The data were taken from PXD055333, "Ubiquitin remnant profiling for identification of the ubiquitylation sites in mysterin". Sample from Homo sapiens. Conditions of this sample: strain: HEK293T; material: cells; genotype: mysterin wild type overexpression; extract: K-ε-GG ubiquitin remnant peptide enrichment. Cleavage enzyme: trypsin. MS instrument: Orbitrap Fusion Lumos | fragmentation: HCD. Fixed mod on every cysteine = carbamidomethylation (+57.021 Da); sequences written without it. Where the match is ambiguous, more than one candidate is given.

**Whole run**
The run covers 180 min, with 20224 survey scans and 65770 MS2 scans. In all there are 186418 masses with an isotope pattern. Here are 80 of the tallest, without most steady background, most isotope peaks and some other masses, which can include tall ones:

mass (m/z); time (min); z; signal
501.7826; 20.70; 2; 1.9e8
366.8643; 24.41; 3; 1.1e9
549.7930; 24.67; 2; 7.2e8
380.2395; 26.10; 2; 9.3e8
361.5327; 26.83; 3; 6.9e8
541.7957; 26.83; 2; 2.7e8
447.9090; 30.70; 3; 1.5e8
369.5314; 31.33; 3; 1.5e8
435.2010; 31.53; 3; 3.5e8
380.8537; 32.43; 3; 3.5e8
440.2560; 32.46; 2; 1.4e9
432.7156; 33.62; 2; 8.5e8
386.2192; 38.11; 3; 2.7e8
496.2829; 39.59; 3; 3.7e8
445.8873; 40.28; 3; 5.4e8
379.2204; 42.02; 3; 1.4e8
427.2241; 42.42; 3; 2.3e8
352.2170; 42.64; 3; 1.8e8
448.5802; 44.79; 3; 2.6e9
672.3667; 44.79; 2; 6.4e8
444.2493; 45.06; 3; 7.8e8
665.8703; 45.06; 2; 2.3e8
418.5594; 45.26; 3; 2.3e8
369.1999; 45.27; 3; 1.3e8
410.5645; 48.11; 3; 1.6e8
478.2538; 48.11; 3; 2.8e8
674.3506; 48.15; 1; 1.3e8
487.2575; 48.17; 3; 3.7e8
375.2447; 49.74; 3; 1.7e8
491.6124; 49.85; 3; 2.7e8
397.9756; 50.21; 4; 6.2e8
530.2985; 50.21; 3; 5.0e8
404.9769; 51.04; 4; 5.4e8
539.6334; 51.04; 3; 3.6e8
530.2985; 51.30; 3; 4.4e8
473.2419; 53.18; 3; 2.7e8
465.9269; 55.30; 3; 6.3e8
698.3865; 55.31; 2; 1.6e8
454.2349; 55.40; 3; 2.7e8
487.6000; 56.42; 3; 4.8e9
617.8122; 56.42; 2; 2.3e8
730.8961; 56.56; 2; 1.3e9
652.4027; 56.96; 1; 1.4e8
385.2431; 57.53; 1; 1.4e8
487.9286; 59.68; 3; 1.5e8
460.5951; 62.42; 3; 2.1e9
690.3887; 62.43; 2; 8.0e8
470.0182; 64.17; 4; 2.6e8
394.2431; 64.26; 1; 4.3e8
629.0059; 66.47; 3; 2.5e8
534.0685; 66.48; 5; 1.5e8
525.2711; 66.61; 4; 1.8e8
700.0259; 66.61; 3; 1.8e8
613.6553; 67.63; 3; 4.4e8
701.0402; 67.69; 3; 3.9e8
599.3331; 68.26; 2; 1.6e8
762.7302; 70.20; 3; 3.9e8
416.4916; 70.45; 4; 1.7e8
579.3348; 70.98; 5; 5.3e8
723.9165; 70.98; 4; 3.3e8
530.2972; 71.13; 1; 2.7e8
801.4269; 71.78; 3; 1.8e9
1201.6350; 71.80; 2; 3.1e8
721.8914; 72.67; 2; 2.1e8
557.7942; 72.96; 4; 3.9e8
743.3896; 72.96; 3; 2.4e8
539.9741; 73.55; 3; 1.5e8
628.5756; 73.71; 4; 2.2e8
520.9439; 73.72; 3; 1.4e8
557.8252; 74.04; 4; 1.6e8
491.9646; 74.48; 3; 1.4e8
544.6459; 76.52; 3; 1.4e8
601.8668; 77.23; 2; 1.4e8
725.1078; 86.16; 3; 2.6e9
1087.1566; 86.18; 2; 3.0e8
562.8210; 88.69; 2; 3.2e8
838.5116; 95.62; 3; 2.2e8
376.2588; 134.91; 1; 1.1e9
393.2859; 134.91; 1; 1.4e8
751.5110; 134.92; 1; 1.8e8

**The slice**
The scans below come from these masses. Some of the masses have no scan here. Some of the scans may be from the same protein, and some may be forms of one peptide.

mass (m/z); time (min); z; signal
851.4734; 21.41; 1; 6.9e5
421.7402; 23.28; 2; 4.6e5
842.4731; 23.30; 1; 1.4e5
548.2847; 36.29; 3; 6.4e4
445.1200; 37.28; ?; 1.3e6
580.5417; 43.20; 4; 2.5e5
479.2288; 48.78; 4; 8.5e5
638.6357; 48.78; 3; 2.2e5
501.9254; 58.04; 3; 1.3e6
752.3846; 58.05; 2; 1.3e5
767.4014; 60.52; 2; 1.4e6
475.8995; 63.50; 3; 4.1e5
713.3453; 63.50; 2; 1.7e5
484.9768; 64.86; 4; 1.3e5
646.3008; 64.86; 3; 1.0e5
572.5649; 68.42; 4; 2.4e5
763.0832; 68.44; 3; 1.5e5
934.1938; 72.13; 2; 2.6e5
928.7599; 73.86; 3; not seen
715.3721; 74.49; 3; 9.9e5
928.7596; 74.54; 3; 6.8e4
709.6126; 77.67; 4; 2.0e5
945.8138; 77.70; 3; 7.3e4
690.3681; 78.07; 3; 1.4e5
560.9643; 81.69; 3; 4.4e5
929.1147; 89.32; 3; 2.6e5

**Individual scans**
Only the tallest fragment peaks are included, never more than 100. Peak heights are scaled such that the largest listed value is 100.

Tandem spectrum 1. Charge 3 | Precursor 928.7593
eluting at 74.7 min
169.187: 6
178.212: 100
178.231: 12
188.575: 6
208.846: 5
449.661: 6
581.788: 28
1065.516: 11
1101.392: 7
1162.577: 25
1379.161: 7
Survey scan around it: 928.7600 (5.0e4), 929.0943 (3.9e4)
Best candidate: ISQEDGDEQPQFTFPPDEFTSK[GG]K (possible, 50%) or ISQEDGDEQPQFTFPPDEFTSKK[GG] (unlikely, 5%)
Source protein: E3 ubiquitin-protein ligase HECTD1 (HECTD1, Q9ULT8), if the peptide is right
Assignments for the first candidate:
1065.516,y8
1162.577,y9
581.788,y9 2+

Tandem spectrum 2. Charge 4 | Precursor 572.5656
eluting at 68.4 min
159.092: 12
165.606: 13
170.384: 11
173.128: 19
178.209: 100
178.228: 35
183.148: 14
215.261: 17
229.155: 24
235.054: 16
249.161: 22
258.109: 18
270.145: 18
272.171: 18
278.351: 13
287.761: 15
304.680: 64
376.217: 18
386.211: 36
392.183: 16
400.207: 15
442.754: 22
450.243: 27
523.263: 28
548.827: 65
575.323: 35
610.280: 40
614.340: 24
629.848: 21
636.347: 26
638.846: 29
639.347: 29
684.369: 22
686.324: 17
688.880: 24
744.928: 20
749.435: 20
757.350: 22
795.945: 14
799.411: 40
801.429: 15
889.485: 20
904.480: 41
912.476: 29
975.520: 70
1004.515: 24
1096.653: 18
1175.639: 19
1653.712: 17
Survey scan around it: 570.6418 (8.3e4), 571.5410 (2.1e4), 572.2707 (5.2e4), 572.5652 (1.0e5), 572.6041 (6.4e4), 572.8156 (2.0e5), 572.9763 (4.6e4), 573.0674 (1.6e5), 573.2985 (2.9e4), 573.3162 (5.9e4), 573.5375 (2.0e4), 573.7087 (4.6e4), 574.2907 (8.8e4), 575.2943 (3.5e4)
Best candidate: HKDAAIYLVTSLASK[GG]AQTQK (confident, 99%)
Source protein: Exportin-2 (CSE1L, P55060)
Assignments:
376.217,y3
575.323,y5
904.480,y7
975.520,y8
1175.639,y10
638.846,y11 2+
744.928,y13 2+
523.263,b5
636.347,b6
799.411,b7
400.207,b7 2+
629.848,y11-H2O 2+
258.109,int DAA
639.347,y11 2+ M+1

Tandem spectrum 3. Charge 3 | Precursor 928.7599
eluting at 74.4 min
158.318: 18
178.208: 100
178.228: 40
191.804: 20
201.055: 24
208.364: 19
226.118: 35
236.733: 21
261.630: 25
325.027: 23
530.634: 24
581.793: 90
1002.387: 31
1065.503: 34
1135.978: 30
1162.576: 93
Best candidate: ISQEDGDEQPQFTFPPDEFTSK[GG]K (possible, 45%) or ISQEDGDEQPQFTFPPDEFTSKK[GG] (unlikely, 15%)
Source protein: E3 ubiquitin-protein ligase HECTD1 (HECTD1, Q9ULT8), if the peptide is right
Assignments for the first candidate:
1065.503,y8
1162.576,y9
581.793,y9 2+
1002.387,b9

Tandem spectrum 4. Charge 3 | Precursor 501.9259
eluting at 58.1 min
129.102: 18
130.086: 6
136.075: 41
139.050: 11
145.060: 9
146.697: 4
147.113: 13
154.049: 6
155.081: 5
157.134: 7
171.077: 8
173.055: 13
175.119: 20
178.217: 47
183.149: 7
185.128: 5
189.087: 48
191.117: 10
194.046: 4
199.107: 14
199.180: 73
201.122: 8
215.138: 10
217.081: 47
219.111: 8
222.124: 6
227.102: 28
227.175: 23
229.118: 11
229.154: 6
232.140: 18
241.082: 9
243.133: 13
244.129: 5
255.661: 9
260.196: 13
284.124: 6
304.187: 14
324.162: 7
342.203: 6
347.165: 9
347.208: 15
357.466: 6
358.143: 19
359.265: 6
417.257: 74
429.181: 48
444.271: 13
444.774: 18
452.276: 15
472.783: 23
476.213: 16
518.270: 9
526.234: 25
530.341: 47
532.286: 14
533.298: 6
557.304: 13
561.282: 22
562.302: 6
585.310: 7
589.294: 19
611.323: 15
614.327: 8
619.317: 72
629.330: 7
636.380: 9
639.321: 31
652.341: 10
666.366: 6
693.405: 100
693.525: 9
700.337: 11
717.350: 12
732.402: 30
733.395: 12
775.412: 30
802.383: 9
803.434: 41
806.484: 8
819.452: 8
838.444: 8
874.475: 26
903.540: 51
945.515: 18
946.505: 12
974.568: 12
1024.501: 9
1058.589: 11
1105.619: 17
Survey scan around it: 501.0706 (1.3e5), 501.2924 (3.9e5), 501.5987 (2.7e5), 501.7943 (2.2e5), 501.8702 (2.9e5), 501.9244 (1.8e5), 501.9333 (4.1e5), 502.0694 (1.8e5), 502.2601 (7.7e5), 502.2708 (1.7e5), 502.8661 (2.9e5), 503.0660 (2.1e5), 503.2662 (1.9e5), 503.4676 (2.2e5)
Best candidate: GDPEMAPIYLK[GG]R (confident, 99%)
Source protein: E3 ubiquitin-protein ligase HECTD1 (HECTD1, Q9ULT8)
Assignments:
175.119,y1
417.257,y2
530.341,y3
693.405,y4
347.208,y4 2+
806.484,y5
903.540,y6
452.276,y6 2+
974.568,y7
1105.619,y8
666.366,y10 2+
173.055,b2
145.060,a2
358.143,int PEM
429.181,int PEMA
526.234,int PEMAP
639.321,int PEMAPI
136.075,Imm-Y

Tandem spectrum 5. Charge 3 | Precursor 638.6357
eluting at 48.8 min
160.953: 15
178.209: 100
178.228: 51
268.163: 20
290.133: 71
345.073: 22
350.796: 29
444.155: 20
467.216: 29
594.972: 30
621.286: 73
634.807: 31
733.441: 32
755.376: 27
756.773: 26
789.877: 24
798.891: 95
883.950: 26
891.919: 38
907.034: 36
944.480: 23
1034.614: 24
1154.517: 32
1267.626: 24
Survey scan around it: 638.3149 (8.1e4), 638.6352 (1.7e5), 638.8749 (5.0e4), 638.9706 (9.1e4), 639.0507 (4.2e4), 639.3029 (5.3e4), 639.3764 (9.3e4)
Best candidate: MWSK[GG]LNNEEHNELR (probable, 90%)
Source protein: Receptor-interacting serine/threonine-protein kinase 1 (RIPK1, Q13546)
Assignments:
1154.517,y9
755.376,y11 2+
798.891,y12 2+
891.919,y13 2+
789.877,y12-H2O 2+
290.133,a2

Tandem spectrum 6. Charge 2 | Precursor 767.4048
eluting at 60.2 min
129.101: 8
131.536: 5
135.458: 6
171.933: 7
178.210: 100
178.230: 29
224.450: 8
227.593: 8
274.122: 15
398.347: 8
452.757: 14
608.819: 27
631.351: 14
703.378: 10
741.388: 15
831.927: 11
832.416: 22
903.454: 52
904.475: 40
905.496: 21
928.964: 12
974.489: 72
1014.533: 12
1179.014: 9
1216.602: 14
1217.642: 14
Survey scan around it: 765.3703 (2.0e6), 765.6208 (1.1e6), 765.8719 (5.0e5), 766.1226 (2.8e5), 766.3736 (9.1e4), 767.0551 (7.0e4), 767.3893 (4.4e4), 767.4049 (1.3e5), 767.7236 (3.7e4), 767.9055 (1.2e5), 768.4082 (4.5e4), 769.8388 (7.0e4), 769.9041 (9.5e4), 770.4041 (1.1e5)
Best candidate: FGIK[GG]AAEEQLSAR (probable, 90%)
Source protein: HAUS augmin-like complex subunit 1 (HAUS1, Q96CS2)
Assignments:
703.378,y6
832.416,y7
903.454,y8
974.489,y9
608.819,y10 2+
631.351,b5

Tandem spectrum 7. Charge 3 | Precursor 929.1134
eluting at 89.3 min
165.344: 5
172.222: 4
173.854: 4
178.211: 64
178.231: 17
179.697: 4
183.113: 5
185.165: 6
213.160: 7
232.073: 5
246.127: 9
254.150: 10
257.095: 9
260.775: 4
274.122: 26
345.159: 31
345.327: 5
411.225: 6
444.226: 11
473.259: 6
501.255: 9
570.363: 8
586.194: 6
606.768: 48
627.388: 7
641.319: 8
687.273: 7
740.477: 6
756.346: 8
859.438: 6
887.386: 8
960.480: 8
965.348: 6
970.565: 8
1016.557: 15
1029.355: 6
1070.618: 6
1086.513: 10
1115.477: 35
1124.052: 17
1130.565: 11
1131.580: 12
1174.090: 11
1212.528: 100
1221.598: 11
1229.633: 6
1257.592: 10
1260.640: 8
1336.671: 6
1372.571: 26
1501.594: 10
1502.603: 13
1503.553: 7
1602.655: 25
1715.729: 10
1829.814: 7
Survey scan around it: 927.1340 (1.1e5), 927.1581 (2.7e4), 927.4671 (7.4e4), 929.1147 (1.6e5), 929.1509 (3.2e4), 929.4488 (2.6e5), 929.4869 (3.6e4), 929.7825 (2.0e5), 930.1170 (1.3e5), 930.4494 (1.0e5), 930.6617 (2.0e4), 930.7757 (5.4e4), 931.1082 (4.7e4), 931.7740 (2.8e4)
Best candidate: ICAVGITK[GG]LLTECPPMMDTEYTK (confident, 99%)
Source protein: Exportin-2 (CSE1L, P55060)
Assignments:
411.225,y3
641.319,y5
756.346,y6
887.386,y7
1115.477,y9
1212.528,y10
606.768,y10 2+
1372.571,y11
1501.594,y12
1602.655,y13
1715.729,y14
1086.513,y17 2+
274.122,b2
345.159,b3
444.226,b4
501.255,b5
1070.618,b9
246.127,a2
473.259,a5
570.363,int ITK[GG]L
1502.603,y12 M+1

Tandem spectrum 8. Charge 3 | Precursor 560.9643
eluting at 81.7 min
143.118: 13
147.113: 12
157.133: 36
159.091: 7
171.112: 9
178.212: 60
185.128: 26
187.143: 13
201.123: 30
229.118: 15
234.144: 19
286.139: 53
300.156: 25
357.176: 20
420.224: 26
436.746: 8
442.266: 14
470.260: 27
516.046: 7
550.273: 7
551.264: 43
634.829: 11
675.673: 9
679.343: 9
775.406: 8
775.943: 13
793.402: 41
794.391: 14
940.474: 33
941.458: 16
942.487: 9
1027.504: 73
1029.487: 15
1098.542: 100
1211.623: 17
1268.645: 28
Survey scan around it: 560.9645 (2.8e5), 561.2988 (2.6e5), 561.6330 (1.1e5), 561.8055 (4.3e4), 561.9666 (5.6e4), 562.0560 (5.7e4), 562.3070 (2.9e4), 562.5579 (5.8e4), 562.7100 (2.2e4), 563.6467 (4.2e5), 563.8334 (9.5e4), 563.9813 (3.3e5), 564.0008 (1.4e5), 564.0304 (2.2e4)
Best candidate: IADLGLASFK[GG]MWSK (confident, 99%)
Source protein: Receptor-interacting serine/threonine-protein kinase 1 (RIPK1, Q13546)
Assignments:
147.113,y1
234.144,y2
420.224,y3
551.264,y4
793.402,y5
940.474,y6
1027.504,y7
1098.542,y8
1211.623,y9
1268.645,y10
634.829,y10 2+
185.128,b2
300.156,b3
470.260,b5
157.133,a2
442.266,a5
143.118,int LG-CO
171.112,int LG
201.123,int DL-CO
229.118,int DL
286.139,int DLG
357.176,int ADLG
159.091,Imm-W

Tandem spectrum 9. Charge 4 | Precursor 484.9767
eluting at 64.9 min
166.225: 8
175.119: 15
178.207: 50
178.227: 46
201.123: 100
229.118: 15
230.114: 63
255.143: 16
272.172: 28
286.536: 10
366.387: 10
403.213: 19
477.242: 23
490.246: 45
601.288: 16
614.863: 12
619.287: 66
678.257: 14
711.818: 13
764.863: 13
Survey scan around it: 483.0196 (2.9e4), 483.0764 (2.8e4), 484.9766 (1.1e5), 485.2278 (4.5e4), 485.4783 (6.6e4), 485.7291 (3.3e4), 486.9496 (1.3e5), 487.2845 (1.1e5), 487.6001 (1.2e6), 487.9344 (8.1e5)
Best candidate: DLYDDHFK[GG]AVESMPR (probable, 90%)
Source protein: E3 ubiquitin-protein ligase HECTD1 (HECTD1, Q9ULT8)
Assignments:
175.119,y1
272.172,y2
403.213,y3
490.246,y4
619.287,y5
229.118,b2
255.143,y2-NH3
201.123,a2

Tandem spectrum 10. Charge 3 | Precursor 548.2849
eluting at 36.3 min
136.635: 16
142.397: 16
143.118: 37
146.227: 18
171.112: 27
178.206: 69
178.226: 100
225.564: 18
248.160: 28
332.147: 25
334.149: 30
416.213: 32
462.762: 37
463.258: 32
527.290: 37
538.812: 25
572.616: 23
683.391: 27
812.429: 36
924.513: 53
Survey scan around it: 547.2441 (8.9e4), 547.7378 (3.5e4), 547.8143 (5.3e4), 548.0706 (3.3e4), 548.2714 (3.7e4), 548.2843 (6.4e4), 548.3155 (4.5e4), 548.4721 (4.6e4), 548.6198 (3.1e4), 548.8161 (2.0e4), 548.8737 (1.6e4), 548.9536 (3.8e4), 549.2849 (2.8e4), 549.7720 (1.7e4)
Best candidate: RIQEVGEPSKEEK[GG] (possible, 45%) or RIQEVGEPSK[GG]EEK (unlikely, 25%)
Source protein: Translocation protein SEC62 (SEC62, Q99442), if the peptide is right
Assignments for the first candidate:
416.213,y6 2+
527.290,b4
683.391,b6
812.429,b7

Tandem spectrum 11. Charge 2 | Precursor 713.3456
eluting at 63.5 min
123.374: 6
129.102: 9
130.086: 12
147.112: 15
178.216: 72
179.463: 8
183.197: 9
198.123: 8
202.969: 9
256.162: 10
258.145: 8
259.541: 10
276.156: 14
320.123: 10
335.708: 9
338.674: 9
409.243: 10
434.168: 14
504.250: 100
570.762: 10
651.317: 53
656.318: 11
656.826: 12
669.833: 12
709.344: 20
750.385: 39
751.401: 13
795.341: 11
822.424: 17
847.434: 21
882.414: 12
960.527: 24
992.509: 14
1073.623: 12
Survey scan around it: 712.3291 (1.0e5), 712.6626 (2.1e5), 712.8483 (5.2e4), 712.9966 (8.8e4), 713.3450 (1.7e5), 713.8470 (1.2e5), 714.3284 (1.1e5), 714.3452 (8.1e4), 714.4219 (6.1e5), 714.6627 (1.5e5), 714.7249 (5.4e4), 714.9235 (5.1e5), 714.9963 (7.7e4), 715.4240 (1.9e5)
Best candidate: DGFNK[GG]VFPMEK (confident, 99%)
Source protein: E3 ubiquitin-protein ligase HECTD1 (HECTD1, Q9ULT8)
Assignments:
147.112,y1
276.156,y2
504.250,y4
651.317,y5
750.385,y6
992.509,y7
320.123,b3
434.168,b4
129.102,y1-H2O
130.086,y1-NH3
258.145,y2-H2O

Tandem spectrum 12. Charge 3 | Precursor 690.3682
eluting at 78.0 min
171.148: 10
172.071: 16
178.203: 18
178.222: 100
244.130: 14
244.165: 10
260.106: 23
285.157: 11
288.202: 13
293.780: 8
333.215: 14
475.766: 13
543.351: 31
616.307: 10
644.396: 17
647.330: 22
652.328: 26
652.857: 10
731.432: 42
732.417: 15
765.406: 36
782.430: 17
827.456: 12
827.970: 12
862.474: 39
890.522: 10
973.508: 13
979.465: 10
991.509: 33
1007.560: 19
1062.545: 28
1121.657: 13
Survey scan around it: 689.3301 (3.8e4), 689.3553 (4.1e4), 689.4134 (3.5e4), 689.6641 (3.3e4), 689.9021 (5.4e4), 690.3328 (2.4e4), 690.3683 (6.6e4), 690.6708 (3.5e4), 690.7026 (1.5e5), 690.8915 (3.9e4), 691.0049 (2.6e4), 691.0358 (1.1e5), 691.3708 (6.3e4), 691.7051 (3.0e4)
Best candidate: GNLMHVLK[GG]AEMSTPLSVK (confident, 99%)
Source protein: Receptor-interacting serine/threonine-protein kinase 1 (RIPK1, Q13546)
Assignments:
333.215,y3
543.351,y5
644.396,y6
731.432,y7
862.474,y8
991.509,y9
1062.545,y10
652.857,y11 2+
827.456,y14 2+
172.071,b2
285.157,b3
652.328,b6
765.406,b7
1007.560,b8
973.508,y9-H2O

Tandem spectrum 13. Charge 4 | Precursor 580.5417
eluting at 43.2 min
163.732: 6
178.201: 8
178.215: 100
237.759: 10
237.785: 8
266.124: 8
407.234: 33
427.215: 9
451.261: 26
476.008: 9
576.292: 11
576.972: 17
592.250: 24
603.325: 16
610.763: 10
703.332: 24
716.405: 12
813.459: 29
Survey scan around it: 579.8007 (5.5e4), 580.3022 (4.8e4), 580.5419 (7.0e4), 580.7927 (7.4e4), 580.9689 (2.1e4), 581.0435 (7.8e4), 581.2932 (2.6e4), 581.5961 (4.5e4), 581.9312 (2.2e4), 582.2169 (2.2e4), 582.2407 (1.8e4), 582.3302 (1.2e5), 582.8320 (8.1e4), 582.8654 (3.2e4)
Best candidate: HGANPDLRDEDGKTPLDK[GG]AR (probable, 90%)
Source protein: E3 ubiquitin-protein ligase HECTD1 (HECTD1, Q9ULT8)
Assignments:
603.325,y4
716.405,y5
813.459,y6
407.234,y6 2+
266.124,b3
592.250,b6
610.763,b11 2+
703.332,b13 2+
576.292,parent-NH3 4+

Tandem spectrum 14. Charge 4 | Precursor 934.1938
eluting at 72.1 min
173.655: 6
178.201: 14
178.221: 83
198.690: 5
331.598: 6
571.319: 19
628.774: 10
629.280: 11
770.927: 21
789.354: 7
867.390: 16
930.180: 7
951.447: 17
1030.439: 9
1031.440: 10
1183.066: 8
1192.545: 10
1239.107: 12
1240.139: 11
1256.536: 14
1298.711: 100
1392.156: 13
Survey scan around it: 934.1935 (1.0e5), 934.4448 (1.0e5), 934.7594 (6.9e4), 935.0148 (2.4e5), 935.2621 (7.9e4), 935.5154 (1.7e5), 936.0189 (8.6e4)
Best candidate: KVDATDASYPSVNTCVHYLK[GG]LPEYSSEEIM[Oxidation]R picked at isotope +1 (possible, 50%) or K[GG]VDATDASYPSVNTCVHYLKLPEYSSEEIM[Oxidation]R picked at isotope +1 (unlikely, 10%)
Source protein: E3 ubiquitin-protein ligase HECTD1 (HECTD1, Q9ULT8), if the peptide is right
Assignments for the first candidate:
867.390,y7
1030.439,y8
1256.536,y10
628.774,y10 2+
951.447,b9
1239.107,b21 2+
1192.545,y10-CH4SO
629.280,y10 2+ M+1
1031.440,y8 M+1

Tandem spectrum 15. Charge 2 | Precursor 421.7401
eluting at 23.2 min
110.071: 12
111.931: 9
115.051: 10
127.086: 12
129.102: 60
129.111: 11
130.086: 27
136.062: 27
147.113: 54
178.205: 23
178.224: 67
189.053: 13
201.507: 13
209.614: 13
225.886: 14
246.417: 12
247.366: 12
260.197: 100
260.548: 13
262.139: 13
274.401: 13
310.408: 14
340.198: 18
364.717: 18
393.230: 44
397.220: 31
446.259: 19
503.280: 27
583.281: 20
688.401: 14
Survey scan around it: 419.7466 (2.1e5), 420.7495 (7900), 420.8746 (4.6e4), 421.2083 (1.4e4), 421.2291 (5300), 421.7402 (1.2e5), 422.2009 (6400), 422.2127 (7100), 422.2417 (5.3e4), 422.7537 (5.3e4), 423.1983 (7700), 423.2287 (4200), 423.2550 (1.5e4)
Best candidate: GPK[GG]ADLK (probable, 90%)
Source protein: Translocation protein SEC62 (SEC62, Q99442)
Assignments:
147.113,y1
260.197,y2
446.259,y4
688.401,y5
393.230,y6 2+
397.220,b3
583.281,b5
129.102,y1-H2O
130.086,y1-NH3
127.086,a2
340.198,int PK[GG]

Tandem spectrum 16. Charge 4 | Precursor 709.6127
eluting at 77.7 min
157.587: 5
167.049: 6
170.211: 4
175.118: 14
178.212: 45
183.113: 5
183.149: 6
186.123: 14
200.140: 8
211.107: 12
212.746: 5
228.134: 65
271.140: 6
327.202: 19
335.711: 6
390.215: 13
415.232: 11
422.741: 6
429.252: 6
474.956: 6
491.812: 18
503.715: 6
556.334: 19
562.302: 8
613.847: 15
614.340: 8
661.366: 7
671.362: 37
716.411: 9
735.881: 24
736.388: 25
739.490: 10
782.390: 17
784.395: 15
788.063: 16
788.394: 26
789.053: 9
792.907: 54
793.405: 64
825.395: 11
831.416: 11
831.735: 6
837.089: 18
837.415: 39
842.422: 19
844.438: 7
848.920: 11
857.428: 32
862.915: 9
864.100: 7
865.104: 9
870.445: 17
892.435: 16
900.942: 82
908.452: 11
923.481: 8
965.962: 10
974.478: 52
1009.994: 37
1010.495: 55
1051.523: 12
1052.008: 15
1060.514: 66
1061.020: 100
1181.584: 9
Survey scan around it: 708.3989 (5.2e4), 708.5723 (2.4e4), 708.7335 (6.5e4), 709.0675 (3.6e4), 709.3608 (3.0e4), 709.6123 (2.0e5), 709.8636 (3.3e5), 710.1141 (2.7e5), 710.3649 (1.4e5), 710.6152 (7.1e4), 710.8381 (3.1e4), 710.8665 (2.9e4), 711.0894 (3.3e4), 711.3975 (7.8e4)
Best candidate: INVFK[GG]TAFSENEDDESRPAVALIR (confident, 99%)
Source protein: E3 ubiquitin-protein ligase HECTD1 (HECTD1, Q9ULT8)
Assignments:
175.118,y1
739.490,y7
491.812,y9 2+
556.334,y10 2+
613.847,y11 2+
671.362,y12 2+
735.881,y13 2+
792.907,y14 2+
857.428,y15 2+
900.942,y16 2+
974.478,y17 2+
1009.994,y18 2+
1060.514,y19 2+
1181.584,y20 2+
788.063,y20 3+
837.089,y21 3+
228.134,b2
327.202,b3
716.411,b5
784.395,y14-NH3 2+
848.920,y15-NH3 2+
892.435,y16-NH3 2+
965.962,y17-NH3 2+
1051.523,y19-H2O 2+
1052.008,y19-NH3 2+
211.107,b2-NH3
200.140,a2
390.215,int FK[GG]
415.232,int K[GG]TA
562.302,int FK[GG]TA
736.388,y13 2+ M+1
788.394,y20 3+ M+1
793.405,y14 2+ M+1
1010.495,y18 2+ M+1
1061.020,y19 2+ M+1

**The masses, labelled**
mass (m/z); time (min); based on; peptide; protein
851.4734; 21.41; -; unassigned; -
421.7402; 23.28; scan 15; GPK[GG]ADLK; SEC62
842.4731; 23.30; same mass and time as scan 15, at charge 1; GPK[GG]ADLK; SEC62
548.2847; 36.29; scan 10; RIQEVGEPSKEEK[GG] (only a guess); SEC62, if the peptide is right
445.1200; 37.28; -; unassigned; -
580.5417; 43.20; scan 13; HGANPDLRDEDGKTPLDK[GG]AR; HECTD1
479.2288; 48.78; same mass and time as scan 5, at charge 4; MWSK[GG]LNNEEHNELR; RIPK1
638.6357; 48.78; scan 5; MWSK[GG]LNNEEHNELR; RIPK1
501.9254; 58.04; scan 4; GDPEMAPIYLK[GG]R; HECTD1
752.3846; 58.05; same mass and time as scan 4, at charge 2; GDPEMAPIYLK[GG]R; HECTD1
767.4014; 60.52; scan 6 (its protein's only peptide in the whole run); FGIK[GG]AAEEQLSAR; HAUS1 (rests on one peptide)
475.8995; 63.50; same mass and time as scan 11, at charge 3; DGFNK[GG]VFPMEK; HECTD1
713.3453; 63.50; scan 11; DGFNK[GG]VFPMEK; HECTD1
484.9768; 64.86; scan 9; DLYDDHFK[GG]AVESMPR; HECTD1
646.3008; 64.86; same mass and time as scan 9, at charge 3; DLYDDHFK[GG]AVESMPR; HECTD1
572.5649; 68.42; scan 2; HKDAAIYLVTSLASK[GG]AQTQK; CSE1L
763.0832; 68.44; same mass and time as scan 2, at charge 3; HKDAAIYLVTSLASK[GG]AQTQK; CSE1L
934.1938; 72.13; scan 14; KVDATDASYPSVNTCVHYLK[GG]LPEYSSEEIM[Oxidation]R picked at isotope +1 (only a guess); HECTD1, if the peptide is right
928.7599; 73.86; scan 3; ISQEDGDEQPQFTFPPDEFTSK[GG]K (only a guess); HECTD1, if the peptide is right
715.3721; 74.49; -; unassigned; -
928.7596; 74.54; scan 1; ISQEDGDEQPQFTFPPDEFTSK[GG]K (uncertain); HECTD1, if the peptide is right
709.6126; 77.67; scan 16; INVFK[GG]TAFSENEDDESRPAVALIR; HECTD1
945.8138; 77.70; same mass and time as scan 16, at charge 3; INVFK[GG]TAFSENEDDESRPAVALIR; HECTD1
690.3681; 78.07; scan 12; GNLMHVLK[GG]AEMSTPLSVK; RIPK1
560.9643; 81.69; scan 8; IADLGLASFK[GG]MWSK; RIPK1
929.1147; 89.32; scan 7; ICAVGITK[GG]LLTECPPMMDTEYTK; CSE1L

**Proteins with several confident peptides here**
- Scans 2 and 7: 2 peptides of Exportin-2 (CSE1L, P55060). These scans cover residues 426-445 and 841-863 of its 971 residues.
- Scans 4, 9, 11, 13 and 16: 5 peptides of E3 ubiquitin-protein ligase HECTD1 (HECTD1, Q9ULT8). These scans cover residues 449-468, 512-523, 839-853, 943-966 and 2467-2477 of its 2610 residues. Scans 1, 3 and 14 may belong here too.
- Scans 5, 8 and 12: 3 peptides of Receptor-interacting serine/threonine-protein kinase 1 (RIPK1, Q13546). These scans cover residues 98-115 and 154-177 of its 671 residues.